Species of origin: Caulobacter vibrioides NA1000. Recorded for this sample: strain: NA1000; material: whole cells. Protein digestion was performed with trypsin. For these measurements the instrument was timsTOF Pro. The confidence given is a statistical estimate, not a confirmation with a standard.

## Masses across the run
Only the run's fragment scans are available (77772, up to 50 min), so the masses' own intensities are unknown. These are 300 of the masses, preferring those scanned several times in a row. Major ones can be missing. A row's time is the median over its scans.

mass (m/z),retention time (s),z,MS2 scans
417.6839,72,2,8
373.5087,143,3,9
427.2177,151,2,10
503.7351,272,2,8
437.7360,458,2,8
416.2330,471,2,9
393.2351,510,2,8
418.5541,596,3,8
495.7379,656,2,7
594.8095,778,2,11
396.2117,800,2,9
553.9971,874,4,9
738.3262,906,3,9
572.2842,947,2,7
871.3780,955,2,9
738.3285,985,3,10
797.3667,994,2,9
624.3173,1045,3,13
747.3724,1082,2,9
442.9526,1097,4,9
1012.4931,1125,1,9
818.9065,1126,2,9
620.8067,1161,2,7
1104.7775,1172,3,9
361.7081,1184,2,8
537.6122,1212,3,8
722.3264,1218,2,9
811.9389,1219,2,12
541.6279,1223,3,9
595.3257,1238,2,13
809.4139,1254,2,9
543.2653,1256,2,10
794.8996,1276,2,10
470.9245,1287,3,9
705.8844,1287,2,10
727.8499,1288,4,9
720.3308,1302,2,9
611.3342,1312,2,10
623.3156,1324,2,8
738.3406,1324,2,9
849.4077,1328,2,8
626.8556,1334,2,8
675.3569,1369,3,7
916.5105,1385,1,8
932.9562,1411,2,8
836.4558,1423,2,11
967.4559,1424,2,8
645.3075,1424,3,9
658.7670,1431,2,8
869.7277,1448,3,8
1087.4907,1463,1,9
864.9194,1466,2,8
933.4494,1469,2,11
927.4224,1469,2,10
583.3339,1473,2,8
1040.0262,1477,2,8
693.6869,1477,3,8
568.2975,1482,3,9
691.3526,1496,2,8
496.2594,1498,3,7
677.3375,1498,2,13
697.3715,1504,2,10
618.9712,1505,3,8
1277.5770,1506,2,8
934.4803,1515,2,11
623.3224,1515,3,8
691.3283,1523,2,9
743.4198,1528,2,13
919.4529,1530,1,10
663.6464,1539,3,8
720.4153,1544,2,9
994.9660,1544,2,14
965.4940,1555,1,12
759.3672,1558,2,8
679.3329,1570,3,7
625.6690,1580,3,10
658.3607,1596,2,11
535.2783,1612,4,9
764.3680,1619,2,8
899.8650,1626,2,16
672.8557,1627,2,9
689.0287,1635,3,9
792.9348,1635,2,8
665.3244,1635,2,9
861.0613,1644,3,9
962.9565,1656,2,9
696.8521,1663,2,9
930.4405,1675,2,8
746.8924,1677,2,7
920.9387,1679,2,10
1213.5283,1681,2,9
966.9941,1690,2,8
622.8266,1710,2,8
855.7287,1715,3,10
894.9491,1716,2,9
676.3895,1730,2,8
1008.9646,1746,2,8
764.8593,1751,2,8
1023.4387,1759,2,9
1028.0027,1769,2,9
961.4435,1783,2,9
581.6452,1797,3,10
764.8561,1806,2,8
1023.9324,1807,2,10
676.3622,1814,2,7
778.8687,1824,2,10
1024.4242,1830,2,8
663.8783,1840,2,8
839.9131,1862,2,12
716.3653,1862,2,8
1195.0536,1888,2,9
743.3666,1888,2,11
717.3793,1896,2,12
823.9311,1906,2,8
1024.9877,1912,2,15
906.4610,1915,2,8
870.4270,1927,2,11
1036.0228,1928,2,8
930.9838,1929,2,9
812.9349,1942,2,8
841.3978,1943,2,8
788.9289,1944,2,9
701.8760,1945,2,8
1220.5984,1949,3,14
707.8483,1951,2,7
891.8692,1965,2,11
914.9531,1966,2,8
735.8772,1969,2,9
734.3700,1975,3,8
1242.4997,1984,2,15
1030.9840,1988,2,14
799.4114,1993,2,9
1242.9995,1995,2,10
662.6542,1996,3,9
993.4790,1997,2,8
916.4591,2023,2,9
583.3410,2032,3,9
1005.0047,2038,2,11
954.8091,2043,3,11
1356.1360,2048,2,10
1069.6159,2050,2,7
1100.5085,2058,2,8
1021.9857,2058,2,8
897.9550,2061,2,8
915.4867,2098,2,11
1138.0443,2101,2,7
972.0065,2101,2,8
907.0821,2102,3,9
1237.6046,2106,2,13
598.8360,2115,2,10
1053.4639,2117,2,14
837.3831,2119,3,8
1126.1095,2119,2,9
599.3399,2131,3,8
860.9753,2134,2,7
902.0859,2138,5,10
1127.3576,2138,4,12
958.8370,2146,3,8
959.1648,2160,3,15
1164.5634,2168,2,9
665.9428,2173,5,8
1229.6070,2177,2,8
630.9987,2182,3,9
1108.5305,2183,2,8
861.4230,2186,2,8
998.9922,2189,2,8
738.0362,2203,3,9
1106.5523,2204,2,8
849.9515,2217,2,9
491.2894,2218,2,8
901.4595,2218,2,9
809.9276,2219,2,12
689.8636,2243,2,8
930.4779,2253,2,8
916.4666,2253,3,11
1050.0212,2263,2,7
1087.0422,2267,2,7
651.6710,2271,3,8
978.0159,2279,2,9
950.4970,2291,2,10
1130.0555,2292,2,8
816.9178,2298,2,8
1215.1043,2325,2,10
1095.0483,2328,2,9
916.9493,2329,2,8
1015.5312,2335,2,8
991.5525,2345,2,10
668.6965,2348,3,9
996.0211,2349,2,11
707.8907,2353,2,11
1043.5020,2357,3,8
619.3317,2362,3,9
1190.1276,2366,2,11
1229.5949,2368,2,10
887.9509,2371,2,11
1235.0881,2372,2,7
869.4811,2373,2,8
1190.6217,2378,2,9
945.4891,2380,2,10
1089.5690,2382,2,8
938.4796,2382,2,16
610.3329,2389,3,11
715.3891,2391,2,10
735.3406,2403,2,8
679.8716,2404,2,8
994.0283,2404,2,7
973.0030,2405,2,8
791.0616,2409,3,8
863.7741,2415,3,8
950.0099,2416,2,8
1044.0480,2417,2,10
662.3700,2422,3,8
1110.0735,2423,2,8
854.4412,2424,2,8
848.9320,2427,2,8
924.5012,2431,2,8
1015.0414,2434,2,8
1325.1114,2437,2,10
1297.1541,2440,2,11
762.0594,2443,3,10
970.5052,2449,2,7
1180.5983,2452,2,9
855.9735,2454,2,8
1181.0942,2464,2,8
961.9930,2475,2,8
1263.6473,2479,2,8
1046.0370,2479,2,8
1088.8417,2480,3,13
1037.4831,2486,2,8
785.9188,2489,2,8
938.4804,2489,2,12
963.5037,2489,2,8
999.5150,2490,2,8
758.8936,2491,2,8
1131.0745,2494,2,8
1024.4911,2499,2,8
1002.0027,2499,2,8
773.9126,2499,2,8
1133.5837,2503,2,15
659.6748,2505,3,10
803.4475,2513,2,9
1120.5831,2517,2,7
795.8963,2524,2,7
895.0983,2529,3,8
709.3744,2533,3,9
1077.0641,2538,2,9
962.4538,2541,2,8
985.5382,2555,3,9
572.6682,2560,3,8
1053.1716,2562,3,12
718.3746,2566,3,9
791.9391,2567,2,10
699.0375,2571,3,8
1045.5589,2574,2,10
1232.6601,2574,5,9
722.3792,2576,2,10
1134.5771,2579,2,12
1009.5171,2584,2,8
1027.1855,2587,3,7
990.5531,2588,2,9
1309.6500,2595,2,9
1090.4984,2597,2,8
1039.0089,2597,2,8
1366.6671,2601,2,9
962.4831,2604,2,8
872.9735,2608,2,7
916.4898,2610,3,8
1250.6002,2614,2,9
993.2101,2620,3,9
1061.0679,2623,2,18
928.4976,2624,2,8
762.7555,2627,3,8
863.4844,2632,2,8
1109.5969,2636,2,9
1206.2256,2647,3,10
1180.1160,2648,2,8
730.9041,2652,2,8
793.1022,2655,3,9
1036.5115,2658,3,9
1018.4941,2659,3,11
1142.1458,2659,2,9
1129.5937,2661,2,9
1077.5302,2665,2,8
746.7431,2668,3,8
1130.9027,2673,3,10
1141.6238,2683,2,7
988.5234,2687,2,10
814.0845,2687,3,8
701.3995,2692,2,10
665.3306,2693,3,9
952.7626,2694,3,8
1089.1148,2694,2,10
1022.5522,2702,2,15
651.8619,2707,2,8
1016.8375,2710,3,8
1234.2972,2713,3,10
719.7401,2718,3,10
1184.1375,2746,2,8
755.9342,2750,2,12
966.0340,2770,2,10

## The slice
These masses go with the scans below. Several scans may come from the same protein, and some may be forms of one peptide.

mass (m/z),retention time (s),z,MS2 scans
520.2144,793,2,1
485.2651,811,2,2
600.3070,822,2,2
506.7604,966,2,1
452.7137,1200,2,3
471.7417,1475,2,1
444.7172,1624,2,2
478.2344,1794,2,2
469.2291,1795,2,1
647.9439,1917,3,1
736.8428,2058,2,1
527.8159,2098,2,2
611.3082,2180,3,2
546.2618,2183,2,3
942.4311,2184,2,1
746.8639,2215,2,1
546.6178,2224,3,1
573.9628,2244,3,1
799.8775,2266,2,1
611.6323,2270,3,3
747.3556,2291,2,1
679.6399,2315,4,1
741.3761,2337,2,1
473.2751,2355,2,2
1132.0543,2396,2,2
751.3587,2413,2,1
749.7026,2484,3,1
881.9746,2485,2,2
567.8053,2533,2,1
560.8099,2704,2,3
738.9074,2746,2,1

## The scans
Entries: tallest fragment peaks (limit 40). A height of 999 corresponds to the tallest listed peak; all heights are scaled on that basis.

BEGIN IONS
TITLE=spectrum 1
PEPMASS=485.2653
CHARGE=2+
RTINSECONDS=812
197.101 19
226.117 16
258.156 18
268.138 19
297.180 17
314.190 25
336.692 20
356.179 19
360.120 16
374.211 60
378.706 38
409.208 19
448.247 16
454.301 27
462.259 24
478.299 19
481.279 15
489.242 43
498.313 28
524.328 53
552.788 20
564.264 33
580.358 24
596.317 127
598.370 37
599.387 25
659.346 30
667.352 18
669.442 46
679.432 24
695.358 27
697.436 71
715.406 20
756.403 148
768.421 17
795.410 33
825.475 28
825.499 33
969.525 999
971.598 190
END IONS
First choice: GRPGLDAQR [almost certain]
From: TetR-family transcriptional regulator (CCNA_03072, A0A0H3CDV3)
Fragment ions:
- 374.211: y(3)
- 489.242: y(4)
- 659.346: y(6)
- 756.403: y(7)
- 378.706: y(7) 2+
- 481.279: b(5)
- 596.317: b(6)
- 667.352: b(7)
- 795.410: b(8)
- 448.247: y(8)-NH3 2+
- 197.101: b(2)-NH3
- 969.525: prec

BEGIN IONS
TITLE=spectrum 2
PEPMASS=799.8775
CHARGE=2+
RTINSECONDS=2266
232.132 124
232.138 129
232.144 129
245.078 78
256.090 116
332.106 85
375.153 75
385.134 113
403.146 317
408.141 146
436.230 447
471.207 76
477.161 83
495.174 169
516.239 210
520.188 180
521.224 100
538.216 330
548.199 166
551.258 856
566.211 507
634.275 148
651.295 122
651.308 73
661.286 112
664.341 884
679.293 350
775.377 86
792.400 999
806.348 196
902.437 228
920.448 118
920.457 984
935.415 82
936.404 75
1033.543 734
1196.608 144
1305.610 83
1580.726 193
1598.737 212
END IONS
First choice: ASDEYLQQLDGFGR [almost certain]
From: Lysine--tRNA ligase (lysS, B8GXH3)
Fragment ions:
- 232.138: y(2)
- 436.230: y(4)
- 551.258: y(5)
- 664.341: y(6)
- 792.400: y(7)
- 920.457: y(8)
- 1033.543: y(9)
- 1196.608: y(10)
- 403.146: b(4)
- 566.211: b(5)
- 679.293: b(6)
- 935.415: b(8)
- 775.377: y(7)-NH3
- 256.090: b(3)-H2O
- 385.134: b(4)-H2O
- 548.199: b(5)-H2O
- 661.286: b(6)-H2O
- 375.153: a(4)
- 538.216: a(5)
- 651.295: a(6)
- 1598.737: prec
- 245.078: internal DE
- 332.106: internal SDE
- 408.141: internal DEY
- 495.174: internal SDEY
- 521.224: internal DEYL

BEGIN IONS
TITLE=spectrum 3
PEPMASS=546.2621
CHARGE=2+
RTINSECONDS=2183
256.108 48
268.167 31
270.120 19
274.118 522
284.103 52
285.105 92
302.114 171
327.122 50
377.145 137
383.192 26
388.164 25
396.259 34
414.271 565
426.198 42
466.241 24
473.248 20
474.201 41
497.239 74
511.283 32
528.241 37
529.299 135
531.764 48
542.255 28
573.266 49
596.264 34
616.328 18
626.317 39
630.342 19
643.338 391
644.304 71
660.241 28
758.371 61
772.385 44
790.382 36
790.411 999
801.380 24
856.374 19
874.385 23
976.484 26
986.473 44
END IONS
First choice: DWFNDPVAK [almost certain]
From: Putative NADH dehydrogenase/NAD(P)H nitroreductase CCNA_00059 (CCNA_00059, B8GXF0)
Fragment ions:
- 414.271: y(4)
- 529.299: y(5)
- 643.338: y(6)
- 790.411: y(7)
- 976.484: y(8)
- 302.114: b(2)
- 874.385: b(7)
- 396.259: y(4)-H2O
- 511.283: y(5)-H2O
- 626.317: y(6)-NH3
- 284.103: b(2)-H2O
- 660.241: b(5)-H2O
- 856.374: b(7)-H2O
- 274.118: a(2)
- 268.167: internal PVA
- 377.145: internal FND
- 383.192: internal DPVA
- 426.198: internal NDPV
- 474.201: internal FNDP

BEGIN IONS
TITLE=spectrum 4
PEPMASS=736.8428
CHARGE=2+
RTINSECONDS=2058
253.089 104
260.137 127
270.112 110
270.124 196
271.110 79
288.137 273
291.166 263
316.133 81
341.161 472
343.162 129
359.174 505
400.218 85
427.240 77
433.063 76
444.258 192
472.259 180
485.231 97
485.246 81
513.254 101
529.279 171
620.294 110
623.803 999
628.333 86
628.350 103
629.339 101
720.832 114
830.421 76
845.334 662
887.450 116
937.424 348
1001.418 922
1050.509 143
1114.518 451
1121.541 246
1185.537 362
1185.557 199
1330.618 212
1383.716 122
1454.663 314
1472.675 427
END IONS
First choice: WTALGVDYEM[+15.9949]SGK [almost certain]
From: Lysine--tRNA ligase (lysS, B8GXH3)
Fragment ions:
- 291.166: y(3)
- 845.334: y(7)
- 1001.418: y(9)
- 1114.518: y(10)
- 1185.537: y(11)
- 288.137: b(2)
- 359.174: b(3)
- 472.259: b(4)
- 529.279: b(5)
- 628.350: b(6)
- 1050.509: y(10)-CH4SO
- 270.124: b(2)-H2O
- 341.161: b(3)-H2O
- 260.137: a(2)
- 1472.675: prec

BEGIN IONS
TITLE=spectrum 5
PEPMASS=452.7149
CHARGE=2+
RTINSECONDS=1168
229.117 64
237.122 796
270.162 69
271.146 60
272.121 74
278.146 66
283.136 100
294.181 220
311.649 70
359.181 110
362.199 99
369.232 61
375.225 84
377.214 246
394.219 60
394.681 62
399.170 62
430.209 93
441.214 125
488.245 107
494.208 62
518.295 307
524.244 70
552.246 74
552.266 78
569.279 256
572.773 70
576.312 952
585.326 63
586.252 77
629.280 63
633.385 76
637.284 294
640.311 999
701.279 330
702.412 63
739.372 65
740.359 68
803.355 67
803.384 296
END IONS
First choice: TYAQM[+15.9949]FK [almost certain]
From: enoyl-CoA hydratase (CCNA_00006, A0A0H3C490)
Fragment ions:
- 294.181: y(2)
- 441.214: y(3)
- 569.279: y(4)
- 640.311: y(5)
- 803.384: y(6)
- 552.246: y(4)-NH3
- 576.312: y(5)-CH4SO
- 739.372: y(6)-CH4SO
- 237.122: a(2)
- 494.208: internal AQM[+15.9949]F

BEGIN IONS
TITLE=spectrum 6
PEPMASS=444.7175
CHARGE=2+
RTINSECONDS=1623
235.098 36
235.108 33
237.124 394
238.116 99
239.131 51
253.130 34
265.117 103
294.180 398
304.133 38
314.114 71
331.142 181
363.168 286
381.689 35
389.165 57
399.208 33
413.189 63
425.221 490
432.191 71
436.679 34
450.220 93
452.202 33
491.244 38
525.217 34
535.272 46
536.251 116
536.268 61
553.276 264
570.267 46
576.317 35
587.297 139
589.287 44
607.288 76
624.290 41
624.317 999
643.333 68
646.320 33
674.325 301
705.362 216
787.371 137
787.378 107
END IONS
Against scan 5, the neutral mass is about 15.99 Da lighter. Shared peaks include that scan's y(2). Shifted by that mass: scan 5's y(3) to 425.221, y(4) to 553.276, y(5) to 624.317, y(6) to 787.378.
First choice: TYAQMFK [almost certain]
From: enoyl-CoA hydratase (CCNA_00006, A0A0H3C490)
Fragment ions:
- 294.180: y(2)
- 425.221: y(3)
- 553.276: y(4)
- 624.317: y(5)
- 787.378: y(6)
- 265.117: b(2)
- 536.251: y(4)-NH3
- 607.288: y(5)-NH3
- 237.124: a(2)
- 235.108: internal YA
- 331.142: internal AQM
- 363.168: internal YAQ

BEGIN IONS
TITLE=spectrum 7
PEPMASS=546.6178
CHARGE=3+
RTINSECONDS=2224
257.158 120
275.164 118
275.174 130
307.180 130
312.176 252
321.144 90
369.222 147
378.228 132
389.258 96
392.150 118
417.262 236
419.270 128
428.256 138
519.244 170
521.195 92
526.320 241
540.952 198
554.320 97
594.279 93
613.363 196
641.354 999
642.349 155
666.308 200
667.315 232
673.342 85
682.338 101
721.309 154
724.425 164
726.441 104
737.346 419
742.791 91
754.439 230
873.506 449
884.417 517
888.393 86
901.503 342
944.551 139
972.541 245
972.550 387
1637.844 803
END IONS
First choice: RLFHSLFAFEDQK [almost certain]
From: enoyl-CoA hydratase (CCNA_00006, A0A0H3C490)
Fragment ions:
- 275.174: y(2)
- 519.244: y(4)
- 666.308: y(5)
- 737.346: y(6)
- 884.417: y(7)
- 417.262: b(3)
- 554.320: b(4)
- 641.354: b(5)
- 754.439: b(6)
- 901.503: b(7)
- 972.541: b(8)
- 682.338: b(11) 2+
- 312.176: b(5)-H2O 2+
- 673.342: b(11)-H2O 2+
- 726.441: a(6)
- 873.506: a(7)
- 944.551: a(8)
- 540.952: prec-NH3 3+
- 1637.844: prec

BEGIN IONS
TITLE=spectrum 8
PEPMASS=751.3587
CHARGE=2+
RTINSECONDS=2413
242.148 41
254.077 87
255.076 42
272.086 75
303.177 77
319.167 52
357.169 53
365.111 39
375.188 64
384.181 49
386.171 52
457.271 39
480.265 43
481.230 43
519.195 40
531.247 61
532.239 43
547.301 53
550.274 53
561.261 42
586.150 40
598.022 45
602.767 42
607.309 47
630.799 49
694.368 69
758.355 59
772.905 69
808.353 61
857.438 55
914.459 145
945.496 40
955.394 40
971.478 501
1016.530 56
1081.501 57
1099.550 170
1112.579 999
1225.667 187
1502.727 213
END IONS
First choice: N[+0.9840]SSLQGGYFMIGAR [highly likely]
From: Putative NADH dehydrogenase/NAD(P)H nitroreductase CCNA_00059 (CCNA_00059, B8GXF0)
Fragment ions:
- 303.177: y(3)
- 547.301: y(5)
- 694.368: y(6)
- 857.438: y(7)
- 914.459: y(8)
- 971.478: y(9)
- 1099.550: y(10)
- 550.274: y(10) 2+
- 531.247: b(5)
- 808.353: b(8)
- 272.086: b(3)-H2O

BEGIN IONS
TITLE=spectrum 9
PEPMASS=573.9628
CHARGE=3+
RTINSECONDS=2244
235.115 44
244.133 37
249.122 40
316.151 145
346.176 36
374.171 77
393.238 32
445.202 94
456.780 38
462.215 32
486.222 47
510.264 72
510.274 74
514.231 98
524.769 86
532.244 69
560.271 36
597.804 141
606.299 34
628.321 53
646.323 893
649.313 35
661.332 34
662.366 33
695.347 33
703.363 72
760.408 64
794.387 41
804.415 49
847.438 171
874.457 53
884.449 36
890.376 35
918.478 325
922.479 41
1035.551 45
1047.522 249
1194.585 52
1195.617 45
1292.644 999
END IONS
First choice: LSDLPFEASIHTYAR [almost certain]
From: TetR-family transcriptional regulator (CCNA_03072, A0A0H3CDV3)
Fragment ions:
- 510.264: y(4)
- 760.408: y(6)
- 847.438: y(7)
- 918.478: y(8)
- 1047.522: y(9)
- 1194.585: y(10)
- 597.804: y(10) 2+
- 646.323: y(11) 2+
- 316.151: b(3)
- 374.171: internal PFE

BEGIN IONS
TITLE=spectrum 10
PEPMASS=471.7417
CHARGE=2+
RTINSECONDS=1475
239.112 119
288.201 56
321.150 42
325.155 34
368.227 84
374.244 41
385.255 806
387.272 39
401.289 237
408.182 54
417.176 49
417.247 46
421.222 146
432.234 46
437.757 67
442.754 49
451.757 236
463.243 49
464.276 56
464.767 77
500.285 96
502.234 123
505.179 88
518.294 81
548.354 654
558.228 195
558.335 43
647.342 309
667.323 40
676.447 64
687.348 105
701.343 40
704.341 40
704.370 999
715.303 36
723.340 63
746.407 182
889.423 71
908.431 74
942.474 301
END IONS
First choice: THGFDPLR [almost certain]
From: Lysine--tRNA ligase (lysS, B8GXH3)
Fragment ions:
- 288.201: y(2)
- 385.255: y(3)
- 500.285: y(4)
- 647.342: y(5)
- 704.370: y(6)
- 421.222: y(7) 2+
- 239.112: b(2)
- 558.228: b(5)
- 368.227: y(3)-NH3
- 687.348: y(6)-NH3
- 942.474: prec
- 417.176: internal GFDP

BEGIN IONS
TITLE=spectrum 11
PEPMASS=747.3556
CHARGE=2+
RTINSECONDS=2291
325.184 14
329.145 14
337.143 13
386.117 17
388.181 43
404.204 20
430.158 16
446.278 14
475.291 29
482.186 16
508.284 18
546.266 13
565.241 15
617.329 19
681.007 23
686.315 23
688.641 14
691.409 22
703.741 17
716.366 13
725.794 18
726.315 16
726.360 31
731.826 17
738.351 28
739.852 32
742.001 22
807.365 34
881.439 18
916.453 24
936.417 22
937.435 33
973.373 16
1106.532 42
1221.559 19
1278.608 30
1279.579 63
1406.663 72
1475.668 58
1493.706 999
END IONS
First choice: SKGN[+0.9840]GLSMEDWLR [about even]
From: Lysine--tRNA ligase (lysS, B8GXH3), if the peptide is right
Fragment ions:
- 936.417: y(7)
- 1106.532: y(9)
- 1221.559: y(10)
- 1406.663: y(12)
- 388.181: b(4)
- 738.351: prec-H2O 2+
- 1493.706: prec

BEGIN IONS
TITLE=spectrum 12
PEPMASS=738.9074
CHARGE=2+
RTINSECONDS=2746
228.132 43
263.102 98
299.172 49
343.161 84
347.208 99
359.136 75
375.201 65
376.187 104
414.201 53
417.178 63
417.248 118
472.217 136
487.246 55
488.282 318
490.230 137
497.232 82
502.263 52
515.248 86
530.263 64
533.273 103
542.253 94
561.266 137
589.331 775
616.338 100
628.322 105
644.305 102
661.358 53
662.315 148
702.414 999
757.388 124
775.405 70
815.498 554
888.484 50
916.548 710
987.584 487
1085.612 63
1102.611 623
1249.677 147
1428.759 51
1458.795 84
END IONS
First choice: GGLFDATLLTALER [almost certain]
From: Lysine--tRNA ligase (lysS, B8GXH3)
Fragment ions:
- 417.248: y(3)
- 488.282: y(4)
- 589.331: y(5)
- 702.414: y(6)
- 815.498: y(7)
- 916.548: y(8)
- 987.584: y(9)
- 1102.611: y(10)
- 1249.677: y(11)
- 228.132: b(3)
- 375.201: b(4)
- 490.230: b(5)
- 561.266: b(6)
- 662.315: b(7)
- 775.405: b(8)
- 888.484: b(9)
- 616.338: y(11)-H2O 2+
- 472.217: b(5)-H2O
- 644.305: b(7)-H2O
- 757.388: b(8)-H2O
- 347.208: a(4)
- 533.273: a(6)
- 263.102: internal FD
- 376.187: internal LFD

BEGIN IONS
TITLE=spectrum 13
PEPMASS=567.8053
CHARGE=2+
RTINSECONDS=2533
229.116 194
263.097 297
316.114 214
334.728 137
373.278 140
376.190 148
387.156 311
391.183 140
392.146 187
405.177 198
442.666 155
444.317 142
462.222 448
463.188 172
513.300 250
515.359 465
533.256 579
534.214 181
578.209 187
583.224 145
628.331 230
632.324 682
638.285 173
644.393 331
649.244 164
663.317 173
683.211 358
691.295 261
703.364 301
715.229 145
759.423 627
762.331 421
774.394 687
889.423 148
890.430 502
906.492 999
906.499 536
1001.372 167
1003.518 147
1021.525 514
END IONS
First choice: LDFDEAAKIL [almost certain]
From: Putative NADH dehydrogenase/NAD(P)H nitroreductase CCNA_00059 (CCNA_00059, B8GXF0)
Fragment ions:
- 373.278: y(3)
- 444.317: y(4)
- 515.359: y(5)
- 644.393: y(6)
- 759.423: y(7)
- 906.492: y(8)
- 1021.525: y(9)
- 229.116: b(2)
- 376.190: b(3)
- 691.295: b(6)
- 762.331: b(7)
- 890.430: b(8)
- 1003.518: b(9)
- 316.114: internal DEA
- 392.146: internal FDE

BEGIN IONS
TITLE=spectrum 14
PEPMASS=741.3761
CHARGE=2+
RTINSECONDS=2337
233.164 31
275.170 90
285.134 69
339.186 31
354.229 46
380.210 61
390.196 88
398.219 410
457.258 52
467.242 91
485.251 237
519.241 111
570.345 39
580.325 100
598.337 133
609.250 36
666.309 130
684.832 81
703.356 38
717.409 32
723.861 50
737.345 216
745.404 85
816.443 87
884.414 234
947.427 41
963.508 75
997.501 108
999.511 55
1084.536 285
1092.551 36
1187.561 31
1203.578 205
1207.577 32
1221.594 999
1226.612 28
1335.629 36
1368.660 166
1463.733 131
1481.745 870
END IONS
Compared with scan 7, this peptide measures about 156.09 Da lighter. Recurring here: scan 7's y(2), y(4), y(5), y(6) and y(7). Shifted by that mass: scan 7's b(4) to 398.219 (b(3) here), b(5) to 485.251 (b(4) here), b(6) to 598.337 (b(5) here), b(7) to 745.404 (b(6) here), b(8) to 816.443 (b(7) here).
First choice: LFHSLFAFEDQK [almost certain]
From: enoyl-CoA hydratase (CCNA_00006, A0A0H3C490)
Fragment ions:
- 275.170: y(2)
- 390.196: y(3)
- 519.241: y(4)
- 666.309: y(5)
- 737.345: y(6)
- 884.414: y(7)
- 997.501: y(8)
- 1084.536: y(9)
- 1221.594: y(10)
- 1368.660: y(11)
- 684.832: y(11) 2+
- 398.219: b(3)
- 485.251: b(4)
- 598.337: b(5)
- 745.404: b(6)
- 816.443: b(7)
- 963.508: b(8)
- 1092.551: b(9)
- 1207.577: b(10)
- 1335.629: b(11)
- 1203.578: y(10)-H2O
- 380.210: b(3)-H2O
- 467.242: b(4)-H2O
- 580.325: b(5)-H2O
- 233.164: a(2)
- 457.258: a(4)
- 717.409: a(6)
- 1481.745: prec
- 285.134: internal FH

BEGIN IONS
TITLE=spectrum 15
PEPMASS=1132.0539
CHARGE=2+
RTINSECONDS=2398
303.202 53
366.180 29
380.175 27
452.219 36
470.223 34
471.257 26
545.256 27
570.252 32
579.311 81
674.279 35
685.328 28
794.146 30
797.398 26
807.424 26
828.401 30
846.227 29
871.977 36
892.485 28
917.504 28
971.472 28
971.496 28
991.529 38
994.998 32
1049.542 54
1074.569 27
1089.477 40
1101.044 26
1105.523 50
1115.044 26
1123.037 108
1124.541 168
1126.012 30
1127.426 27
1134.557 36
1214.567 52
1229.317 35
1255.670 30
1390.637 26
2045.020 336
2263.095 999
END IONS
First choice: AM[+15.9949]PAGTQDAELIQNEVFEVGK [highly likely]
From: Lysine--tRNA ligase (lysS, B8GXH3)
Fragment ions:
- 303.202: y(3)
- 579.311: y(5)
- 807.424: y(7)
- 2045.020: y(19)
- 1214.567: b(12)
- 1123.037: prec-H2O 2+
- 2263.095: prec
- 570.252: internal PAGTQD

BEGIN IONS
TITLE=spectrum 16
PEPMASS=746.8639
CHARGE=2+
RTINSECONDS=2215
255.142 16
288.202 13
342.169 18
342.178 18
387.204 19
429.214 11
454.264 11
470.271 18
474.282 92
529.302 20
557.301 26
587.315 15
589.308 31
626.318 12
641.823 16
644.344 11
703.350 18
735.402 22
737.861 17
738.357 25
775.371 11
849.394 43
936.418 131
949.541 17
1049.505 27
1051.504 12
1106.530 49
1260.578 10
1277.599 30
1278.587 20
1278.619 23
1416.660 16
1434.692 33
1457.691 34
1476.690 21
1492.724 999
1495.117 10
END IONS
First choice: SKGNGLSMEDWLR [almost certain]
From: Lysine--tRNA ligase (lysS, B8GXH3)
Fragment ions:
- 288.202: y(2)
- 474.282: y(3)
- 589.308: y(4)
- 849.394: y(6)
- 936.418: y(7)
- 1049.505: y(8)
- 1106.530: y(9)
- 1277.599: y(11)
- 703.350: y(12) 2+
- 387.204: b(4)
- 557.301: b(6)
- 644.344: b(7)
- 775.371: b(8)
- 1260.578: y(11)-NH3
- 255.142: b(3)-H2O
- 626.318: b(7)-H2O
- 737.861: prec-H2O 2+
- 738.357: prec-NH3 2+
- 1492.724: prec
- 342.178: internal GNGL

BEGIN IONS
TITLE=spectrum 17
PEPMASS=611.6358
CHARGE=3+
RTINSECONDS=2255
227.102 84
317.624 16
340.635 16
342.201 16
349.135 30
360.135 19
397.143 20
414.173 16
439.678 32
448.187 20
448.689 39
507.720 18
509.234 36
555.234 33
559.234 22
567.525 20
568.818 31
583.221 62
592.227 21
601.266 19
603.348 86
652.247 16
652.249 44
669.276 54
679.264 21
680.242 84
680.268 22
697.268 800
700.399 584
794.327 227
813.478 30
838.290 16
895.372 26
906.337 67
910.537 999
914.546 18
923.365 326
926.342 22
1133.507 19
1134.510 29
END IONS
First choice: SHN[+0.9840]GWNPEPLPESVLR [highly likely]
From: Putative NADH dehydrogenase/NAD(P)H nitroreductase CCNA_00059 (CCNA_00059, B8GXF0)
Fragment ions:
- 603.348: y(5)
- 700.399: y(6)
- 813.478: y(7)
- 910.537: y(8)
- 568.818: y(10) 2+
- 397.143: b(4)
- 583.221: b(5)
- 697.268: b(6)
- 349.135: b(6) 2+
- 794.327: b(7)
- 923.365: b(8)
- 1133.507: b(10)
- 679.264: b(6)-H2O
- 680.242: b(6)-NH3
- 906.337: b(8)-NH3
- 555.234: a(5)
- 669.276: a(6)
- 895.372: a(8)
- 227.102: internal PE

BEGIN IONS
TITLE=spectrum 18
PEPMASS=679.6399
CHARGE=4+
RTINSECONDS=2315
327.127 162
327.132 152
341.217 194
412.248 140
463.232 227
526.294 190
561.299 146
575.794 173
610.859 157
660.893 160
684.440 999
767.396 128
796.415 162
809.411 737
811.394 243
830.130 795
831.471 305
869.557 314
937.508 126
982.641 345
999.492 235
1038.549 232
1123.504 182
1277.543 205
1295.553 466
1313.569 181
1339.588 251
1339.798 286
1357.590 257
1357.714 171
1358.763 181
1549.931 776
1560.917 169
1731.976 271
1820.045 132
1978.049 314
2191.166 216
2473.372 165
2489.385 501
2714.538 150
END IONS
First choice: KVPDNIENKQPLIEDLGKPLTVVR [highly likely]
From: Lysine--tRNA ligase (lysS, B8GXH3)
Fragment ions:
- 684.440: y(6)
- 869.557: y(8)
- 982.641: y(9)
- 1339.798: y(12)
- 1549.931: y(14)
- 830.130: y(22) 3+
- 796.415: b(7)
- 1038.549: b(9)
- 327.132: internal PDN
Probably co-isolated: NIIANPNC[+57.0215]STAQLVVALKPLHDEAK/4 at m/z 679.87, with b(3) 341.217, y(7) 809.411, y(8) 937.508, y(14) 1560.917, y(20) 2191.166

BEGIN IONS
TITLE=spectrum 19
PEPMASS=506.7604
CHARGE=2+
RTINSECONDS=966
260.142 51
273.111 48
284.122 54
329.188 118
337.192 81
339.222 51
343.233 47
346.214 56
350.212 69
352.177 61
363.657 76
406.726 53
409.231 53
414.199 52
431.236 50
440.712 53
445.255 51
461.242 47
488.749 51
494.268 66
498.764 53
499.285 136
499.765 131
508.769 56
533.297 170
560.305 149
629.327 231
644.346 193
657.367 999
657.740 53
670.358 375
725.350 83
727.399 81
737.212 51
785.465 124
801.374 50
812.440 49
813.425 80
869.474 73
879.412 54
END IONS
First choice: unknown

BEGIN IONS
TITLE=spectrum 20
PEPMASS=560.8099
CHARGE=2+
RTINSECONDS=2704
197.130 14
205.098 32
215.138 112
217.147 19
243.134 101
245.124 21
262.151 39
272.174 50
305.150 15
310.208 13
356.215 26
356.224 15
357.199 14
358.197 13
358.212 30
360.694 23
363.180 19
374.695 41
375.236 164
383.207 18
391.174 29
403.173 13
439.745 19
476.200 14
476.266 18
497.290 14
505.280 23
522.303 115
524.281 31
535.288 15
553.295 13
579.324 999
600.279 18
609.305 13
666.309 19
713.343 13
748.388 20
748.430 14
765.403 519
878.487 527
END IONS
First choice: EILWGFLSR [almost certain]
From: Lysine--tRNA ligase (lysS, B8GXH3)
Fragment ions:
- 262.151: y(2)
- 375.236: y(3)
- 522.303: y(4)
- 579.324: y(5)
- 765.403: y(6)
- 383.207: y(6) 2+
- 878.487: y(7)
- 439.745: y(7) 2+
- 243.134: b(2)
- 356.215: b(3)
- 245.124: y(2)-NH3
- 358.212: y(3)-NH3
- 505.280: y(4)-NH3
- 374.695: y(6)-NH3 2+
- 524.281: b(4)-H2O
- 215.138: a(2)
- 205.098: internal GF
- 391.174: internal WGF

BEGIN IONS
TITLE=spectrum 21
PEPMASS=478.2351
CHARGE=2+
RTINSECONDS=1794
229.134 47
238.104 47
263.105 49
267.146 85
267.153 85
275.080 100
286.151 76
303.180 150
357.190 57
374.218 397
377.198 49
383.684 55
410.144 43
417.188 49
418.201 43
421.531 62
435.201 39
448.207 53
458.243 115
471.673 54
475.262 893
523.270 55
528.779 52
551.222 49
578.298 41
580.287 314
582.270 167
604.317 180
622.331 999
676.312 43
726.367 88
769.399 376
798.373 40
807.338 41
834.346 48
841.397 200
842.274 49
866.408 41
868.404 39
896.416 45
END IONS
First choice: ADFFTAGAR [almost certain]
From: enoyl-CoA hydratase (CCNA_00006, A0A0H3C490)
Fragment ions:
- 303.180: y(3)
- 374.218: y(4)
- 475.262: y(5)
- 622.331: y(6)
- 769.399: y(7)
- 286.151: y(3)-NH3
- 357.190: y(4)-NH3
- 604.317: y(6)-H2O
- 866.408: y(8)-H2O
- 263.105: internal DF

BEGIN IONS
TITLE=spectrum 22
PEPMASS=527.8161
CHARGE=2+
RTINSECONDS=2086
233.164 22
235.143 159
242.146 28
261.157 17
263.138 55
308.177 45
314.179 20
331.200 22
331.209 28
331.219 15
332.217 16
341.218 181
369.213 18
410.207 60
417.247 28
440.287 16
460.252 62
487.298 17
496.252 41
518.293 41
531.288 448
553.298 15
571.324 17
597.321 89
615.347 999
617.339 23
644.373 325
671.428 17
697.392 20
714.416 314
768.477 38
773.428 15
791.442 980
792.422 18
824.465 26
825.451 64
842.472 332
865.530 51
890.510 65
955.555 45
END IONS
First choice: VLQVPTLER [almost certain]
From: Lysine--tRNA ligase (lysS, B8GXH3)
Fragment ions:
- 417.247: y(3)
- 518.293: y(4)
- 615.347: y(5)
- 308.177: y(5) 2+
- 714.416: y(6)
- 842.472: y(7)
- 955.555: y(8)
- 341.218: b(3)
- 440.287: b(4)
- 697.392: y(6)-NH3
- 824.465: y(7)-H2O
- 825.451: y(7)-NH3
Probably co-isolated: YVFIAEGVR/2 at m/z 527.29, with b(2) 263.138, y(3) 331.209, b(3) 410.207, y(4) 460.252, y(5) 531.288, y(6) 644.373, y(7) 791.442, y(8) 890.510

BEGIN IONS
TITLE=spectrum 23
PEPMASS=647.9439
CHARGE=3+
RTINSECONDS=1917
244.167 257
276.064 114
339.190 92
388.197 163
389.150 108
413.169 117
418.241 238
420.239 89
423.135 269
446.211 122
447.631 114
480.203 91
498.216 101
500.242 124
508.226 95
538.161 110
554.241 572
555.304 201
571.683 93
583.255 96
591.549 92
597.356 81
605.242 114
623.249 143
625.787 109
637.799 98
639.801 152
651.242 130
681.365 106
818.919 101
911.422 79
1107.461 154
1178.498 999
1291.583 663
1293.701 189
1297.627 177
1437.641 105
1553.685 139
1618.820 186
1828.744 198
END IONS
First choice: LDC[+57.0215]DFIAGC[+57.0215]DGYHGVSR [almost certain]
From: 4-hydroxybenzoate 3-monooxygenase (CCNA_02487, A0A0H3CAS6)
Fragment ions:
- 418.241: y(4)
- 555.304: y(5)
- 388.197: y(7) 2+
- 1107.461: y(10)
- 554.241: y(10) 2+
- 1178.498: y(11)
- 1291.583: y(12)
- 1553.685: y(14)
- 1828.744: y(16)
- 389.150: b(3)
- 651.242: b(5)
- 623.249: a(5)
- 276.064: internal DC[+57.0215]
- 423.135: internal C[+57.0215]DF
- 538.161: internal DC[+57.0215]DF

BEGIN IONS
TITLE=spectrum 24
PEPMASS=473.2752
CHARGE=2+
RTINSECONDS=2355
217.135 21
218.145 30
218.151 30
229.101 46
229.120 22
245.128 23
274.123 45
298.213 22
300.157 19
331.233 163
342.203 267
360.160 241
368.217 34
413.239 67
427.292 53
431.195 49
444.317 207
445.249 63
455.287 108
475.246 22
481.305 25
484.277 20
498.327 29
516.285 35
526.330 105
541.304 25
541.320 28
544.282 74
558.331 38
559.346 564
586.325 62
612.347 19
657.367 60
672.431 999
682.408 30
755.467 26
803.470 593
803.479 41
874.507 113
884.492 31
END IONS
First choice: AAMLDLLAK [almost certain]
From: Lysine--tRNA ligase (lysS, B8GXH3)
Fragment ions:
- 218.151: y(2)
- 331.233: y(3)
- 444.317: y(4)
- 559.346: y(5)
- 672.431: y(6)
- 803.470: y(7)
- 874.507: y(8)
- 274.123: b(3)
- 427.292: y(4)-NH3
- 229.120: internal LD
- 298.213: internal LLA
- 342.203: internal LDL
- 360.160: internal MLD
- 413.239: internal DLLA
- 431.195: internal AMLD
- 455.287: internal LDLL

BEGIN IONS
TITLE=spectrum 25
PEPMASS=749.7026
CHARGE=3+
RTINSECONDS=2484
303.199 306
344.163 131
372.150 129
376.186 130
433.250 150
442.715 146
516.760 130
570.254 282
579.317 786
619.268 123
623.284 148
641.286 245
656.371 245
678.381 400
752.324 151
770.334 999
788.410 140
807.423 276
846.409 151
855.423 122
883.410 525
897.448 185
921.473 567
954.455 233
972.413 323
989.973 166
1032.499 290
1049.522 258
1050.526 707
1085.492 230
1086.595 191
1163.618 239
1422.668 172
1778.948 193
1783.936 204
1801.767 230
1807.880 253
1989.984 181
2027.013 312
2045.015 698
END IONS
Relative to scan 15, this peptide measures about 16.01 Da lighter. The peaks in common include that scan's y(3), y(5), y(7) and y(19).
First choice: AMPAGTQDAELIQNEVFEVGK [highly likely]
From: Lysine--tRNA ligase (lysS, B8GXH3)
Fragment ions:
- 303.199: y(3)
- 579.317: y(5)
- 678.381: y(6)
- 807.423: y(7)
- 921.473: y(8)
- 1049.522: y(9)
- 2045.015: y(19)
- 972.413: b(10)
- 1085.492: b(11)
- 1032.499: y(9)-NH3
- 2027.013: y(19)-H2O
- 1422.668: b(14)-H2O
- 372.150: internal QNE
- 376.186: internal EVF
- 570.254: internal PAGTQD

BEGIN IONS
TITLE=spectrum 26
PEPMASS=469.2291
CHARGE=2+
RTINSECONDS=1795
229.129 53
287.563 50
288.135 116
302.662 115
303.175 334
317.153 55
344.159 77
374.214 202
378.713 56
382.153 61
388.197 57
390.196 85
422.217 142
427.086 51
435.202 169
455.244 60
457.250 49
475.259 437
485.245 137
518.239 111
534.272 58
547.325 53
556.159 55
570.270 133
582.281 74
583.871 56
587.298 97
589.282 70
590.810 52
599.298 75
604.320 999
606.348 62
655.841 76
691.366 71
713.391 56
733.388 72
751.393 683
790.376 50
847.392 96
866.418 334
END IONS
Compared with scan 21, the neutral mass is about 18.01 Da lighter. Shared peaks include that scan's y(3) and y(4). Moved by the same mass: scan 21's y(5) to 457.250, y(6) to 604.320, y(7) to 751.393.
First choice: ADFFT[-18.0106]AGAR [more likely than not]
From: enoyl-CoA hydratase (CCNA_00006, A0A0H3C490), if the peptide is right
Fragment ions:
- 303.175: y(3)
- 374.214: y(4)
- 457.250: y(5)
- 229.129: y(5) 2+
- 604.320: y(6)
- 302.662: y(6) 2+
- 751.393: y(7)
- 866.418: y(8)
- 587.298: y(6)-NH3
- 733.388: y(7)-H2O

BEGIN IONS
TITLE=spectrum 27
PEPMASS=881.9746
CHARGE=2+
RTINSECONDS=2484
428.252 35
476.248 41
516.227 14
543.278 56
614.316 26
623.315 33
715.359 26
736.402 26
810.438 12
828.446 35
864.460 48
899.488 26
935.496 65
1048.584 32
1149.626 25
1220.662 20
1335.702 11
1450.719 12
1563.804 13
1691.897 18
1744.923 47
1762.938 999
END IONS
First choice: AKLDDATLAQLFTEAR [almost certain]
From: Putative NADH dehydrogenase/NAD(P)H nitroreductase CCNA_00059 (CCNA_00059, B8GXF0)
Fragment ions:
- 476.248: y(4)
- 623.315: y(5)
- 736.402: y(6)
- 864.460: y(7)
- 935.496: y(8)
- 1048.584: y(9)
- 1149.626: y(10)
- 1220.662: y(11)
- 1335.702: y(12)
- 1450.719: y(13)
- 1563.804: y(14)
- 1691.897: y(15)
- 428.252: b(4)
- 543.278: b(5)
- 614.316: b(6)
- 715.359: b(7)
- 828.446: b(8)
- 899.488: b(9)
- 810.438: b(8)-H2O
- 1762.938: prec

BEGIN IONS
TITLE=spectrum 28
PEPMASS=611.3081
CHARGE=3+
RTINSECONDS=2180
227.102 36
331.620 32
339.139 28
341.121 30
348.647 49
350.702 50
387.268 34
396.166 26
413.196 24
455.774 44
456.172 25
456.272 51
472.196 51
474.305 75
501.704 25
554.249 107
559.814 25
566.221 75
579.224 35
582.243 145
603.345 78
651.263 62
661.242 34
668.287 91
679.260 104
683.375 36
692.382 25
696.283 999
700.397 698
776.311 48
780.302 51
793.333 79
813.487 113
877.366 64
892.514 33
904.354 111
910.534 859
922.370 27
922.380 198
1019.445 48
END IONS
Relative to scan 17, this peptide measures about 0.98 Da lighter. Recurring here: scan 17's y(5), y(6), y(7) and y(8). Shifted by that mass, divided by the ion's charge: that scan's b(4) to 396.166, b(5) to 582.243, b(6) to 696.283, b(6) 2+ to 348.647, b(7) to 793.333.
First choice: SHNGWNPEPLPESVLR [almost certain]
From: Putative NADH dehydrogenase/NAD(P)H nitroreductase CCNA_00059 (CCNA_00059, B8GXF0)
Fragment ions:
- 387.268: y(3)
- 474.305: y(4)
- 603.345: y(5)
- 700.397: y(6)
- 350.702: y(6) 2+
- 813.487: y(7)
- 910.534: y(8)
- 455.774: y(8) 2+
- 339.139: b(3)
- 396.166: b(4)
- 582.243: b(5)
- 696.283: b(6)
- 348.647: b(6) 2+
- 793.333: b(7)
- 922.380: b(8)
- 1019.445: b(9)
- 683.375: y(6)-NH3
- 892.514: y(8)-H2O
- 559.814: y(10)-H2O 2+
- 679.260: b(6)-NH3
- 776.311: b(7)-NH3
- 904.354: b(8)-H2O
- 501.704: b(9)-NH3 2+
- 554.249: a(5)
- 668.287: a(6)
- 227.102: internal PE
- 472.196: internal NGWN
- 456.272: y(8) 2+ isotope

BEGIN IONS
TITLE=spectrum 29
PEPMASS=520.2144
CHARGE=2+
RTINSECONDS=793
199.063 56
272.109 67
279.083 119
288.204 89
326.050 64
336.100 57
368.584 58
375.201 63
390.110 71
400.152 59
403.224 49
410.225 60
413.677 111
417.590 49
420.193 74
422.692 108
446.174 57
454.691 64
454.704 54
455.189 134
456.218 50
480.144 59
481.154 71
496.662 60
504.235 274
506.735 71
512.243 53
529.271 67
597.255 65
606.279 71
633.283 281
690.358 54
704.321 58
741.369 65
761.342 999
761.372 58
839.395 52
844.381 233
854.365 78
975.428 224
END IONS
First choice: MM[+15.9949]GAEEAER [highly likely]; else M[+15.9949]MGAEEAER [less likely]
The peaks do not settle the modification site.
From: enoyl-CoA hydratase (CCNA_00006, A0A0H3C490)
Fragment ions (top candidate):
- 375.201: y(3)
- 504.235: y(4)
- 633.283: y(5)
- 704.321: y(6)
- 761.342: y(7)
- 454.691: y(8) 2+
- 279.083: b(2)
- 336.100: b(3)
- 844.381: y(8)-CH4SO
- 422.692: y(8)-CH4SO 2+
- 446.174: y(8)-NH3 2+

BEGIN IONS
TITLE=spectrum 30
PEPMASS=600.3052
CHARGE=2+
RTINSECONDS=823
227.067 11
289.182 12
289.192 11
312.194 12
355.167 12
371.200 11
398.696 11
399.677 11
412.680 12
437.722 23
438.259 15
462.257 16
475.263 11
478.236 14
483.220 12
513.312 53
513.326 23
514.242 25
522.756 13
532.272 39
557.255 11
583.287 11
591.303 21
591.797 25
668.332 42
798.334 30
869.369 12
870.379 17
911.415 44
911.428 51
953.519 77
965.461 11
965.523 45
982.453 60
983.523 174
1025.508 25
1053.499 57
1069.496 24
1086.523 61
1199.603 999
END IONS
First choice: LPDRADQDAAK [almost certain]
From: Lysine--tRNA ligase (lysS, B8GXH3)
Fragment ions:
- 289.192: y(3)
- 532.272: y(5)
- 437.722: y(8) 2+
- 1086.523: y(10)
- 668.332: b(6)
- 398.696: b(7) 2+
- 911.428: b(8)
- 982.453: b(9)
- 1053.499: b(10)
- 1069.496: y(10)-NH3
- 483.220: b(9)-NH3 2+
- 591.303: prec-H2O 2+
- 591.797: prec-NH3 2+
- 1199.603: prec

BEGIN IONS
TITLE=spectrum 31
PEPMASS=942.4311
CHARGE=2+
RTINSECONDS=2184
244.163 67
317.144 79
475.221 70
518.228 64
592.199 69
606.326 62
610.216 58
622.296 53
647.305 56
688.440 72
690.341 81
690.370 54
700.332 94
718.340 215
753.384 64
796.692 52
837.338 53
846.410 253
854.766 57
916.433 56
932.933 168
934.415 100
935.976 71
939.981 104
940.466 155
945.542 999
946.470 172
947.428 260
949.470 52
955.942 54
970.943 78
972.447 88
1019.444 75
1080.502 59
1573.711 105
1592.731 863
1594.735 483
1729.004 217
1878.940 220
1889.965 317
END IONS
First choice: YGAPESLSYYM[+15.9949]FQSPK [highly likely]
From: Lysine--tRNA ligase (lysS, B8GXH3)
Fragment ions:
- 244.163: y(2)
- 606.326: y(5)
- 916.433: y(7)
- 1592.731: y(13)
- 518.228: b(5)
- 718.340: b(7)
- 700.332: b(7)-H2O

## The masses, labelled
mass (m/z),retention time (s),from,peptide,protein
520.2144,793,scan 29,MM[+15.9949]GAEEAER (site uncertain),enoyl-CoA hydratase (A0A0H3C490)
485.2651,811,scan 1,GRPGLDAQR,TetR-family transcriptional regulator (A0A0H3CDV3)
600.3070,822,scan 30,LPDRADQDAAK,lysS
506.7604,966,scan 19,no label,-
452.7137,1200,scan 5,TYAQM[+15.9949]FK,enoyl-CoA hydratase (A0A0H3C490)
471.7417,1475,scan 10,THGFDPLR,lysS
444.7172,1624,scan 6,TYAQMFK,enoyl-CoA hydratase (A0A0H3C490)
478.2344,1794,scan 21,ADFFTAGAR,enoyl-CoA hydratase (A0A0H3C490)
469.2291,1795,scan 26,ADFFT[-18.0106]AGAR (uncertain),"enoyl-CoA hydratase (A0A0H3C490), if the peptide is right"
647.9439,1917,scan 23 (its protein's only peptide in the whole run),LDC[+57.0215]DFIAGC[+57.0215]DGYHGVSR,4-hydroxybenzoate 3-monooxygenase (A0A0H3CAS6) (rests on one peptide)
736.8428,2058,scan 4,WTALGVDYEM[+15.9949]SGK,lysS
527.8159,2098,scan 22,VLQVPTLER,lysS
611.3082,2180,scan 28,SHNGWNPEPLPESVLR,CCNA_00059
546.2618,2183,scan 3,DWFNDPVAK,CCNA_00059
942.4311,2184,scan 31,YGAPESLSYYM[+15.9949]FQSPK,lysS
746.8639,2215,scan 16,SKGNGLSMEDWLR,lysS
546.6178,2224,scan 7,RLFHSLFAFEDQK,enoyl-CoA hydratase (A0A0H3C490)
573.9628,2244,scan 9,LSDLPFEASIHTYAR,TetR-family transcriptional regulator (A0A0H3CDV3)
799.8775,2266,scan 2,ASDEYLQQLDGFGR,lysS
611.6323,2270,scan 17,SHN[+0.9840]GWNPEPLPESVLR,CCNA_00059
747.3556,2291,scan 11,SKGN[+0.9840]GLSMEDWLR (uncertain),"lysS, if the peptide is right"
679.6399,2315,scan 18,KVPDNIENKQPLIEDLGKPLTVVR,lysS
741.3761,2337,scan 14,LFHSLFAFEDQK,enoyl-CoA hydratase (A0A0H3C490)
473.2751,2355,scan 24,AAMLDLLAK,lysS
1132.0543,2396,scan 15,AM[+15.9949]PAGTQDAELIQNEVFEVGK,lysS
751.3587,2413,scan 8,N[+0.9840]SSLQGGYFMIGAR,CCNA_00059
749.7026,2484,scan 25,AMPAGTQDAELIQNEVFEVGK,lysS
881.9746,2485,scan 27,AKLDDATLAQLFTEAR,CCNA_00059
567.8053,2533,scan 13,LDFDEAAKIL,CCNA_00059
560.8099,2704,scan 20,EILWGFLSR,lysS
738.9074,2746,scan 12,GGLFDATLLTALER,lysS

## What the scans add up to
- Scans 1 and 9: 2 peptides of TetR-family transcriptional regulator (CCNA_03072, A0A0H3CDV3). These scans cover residues 76-99 of its 234 residues.
- Scans 2, 4, 10, 12, 15, 16, 18, 20, 22, 24, 25, 30 and 31: 12 peptides of Lysine--tRNA ligase (lysS, B8GXH3). These scans cover residues 32-42, 118-141, 180-193, 226-234, 272-284, 324-352, 365-378, 422-430, 473-481 and 484-512 of its 552 residues. Scan 11 may belong here too.
- Scans 3, 8, 13, 17, 27 and 28: 5 peptides of Putative NADH dehydrogenase/NAD(P)H nitroreductase CCNA_00059 (CCNA_00059, B8GXF0). These scans cover residues 2-33, 108-116, 123-136 and 186-195 of its 195 residues.
- Scans 5, 6, 7, 14, 21 and 29: 5 peptides of enoyl-CoA hydratase (CCNA_00006, A0A0H3C490). These scans cover residues 78-93, 169-177 and 233-245 of its 262 residues. Scan 26 may belong here too.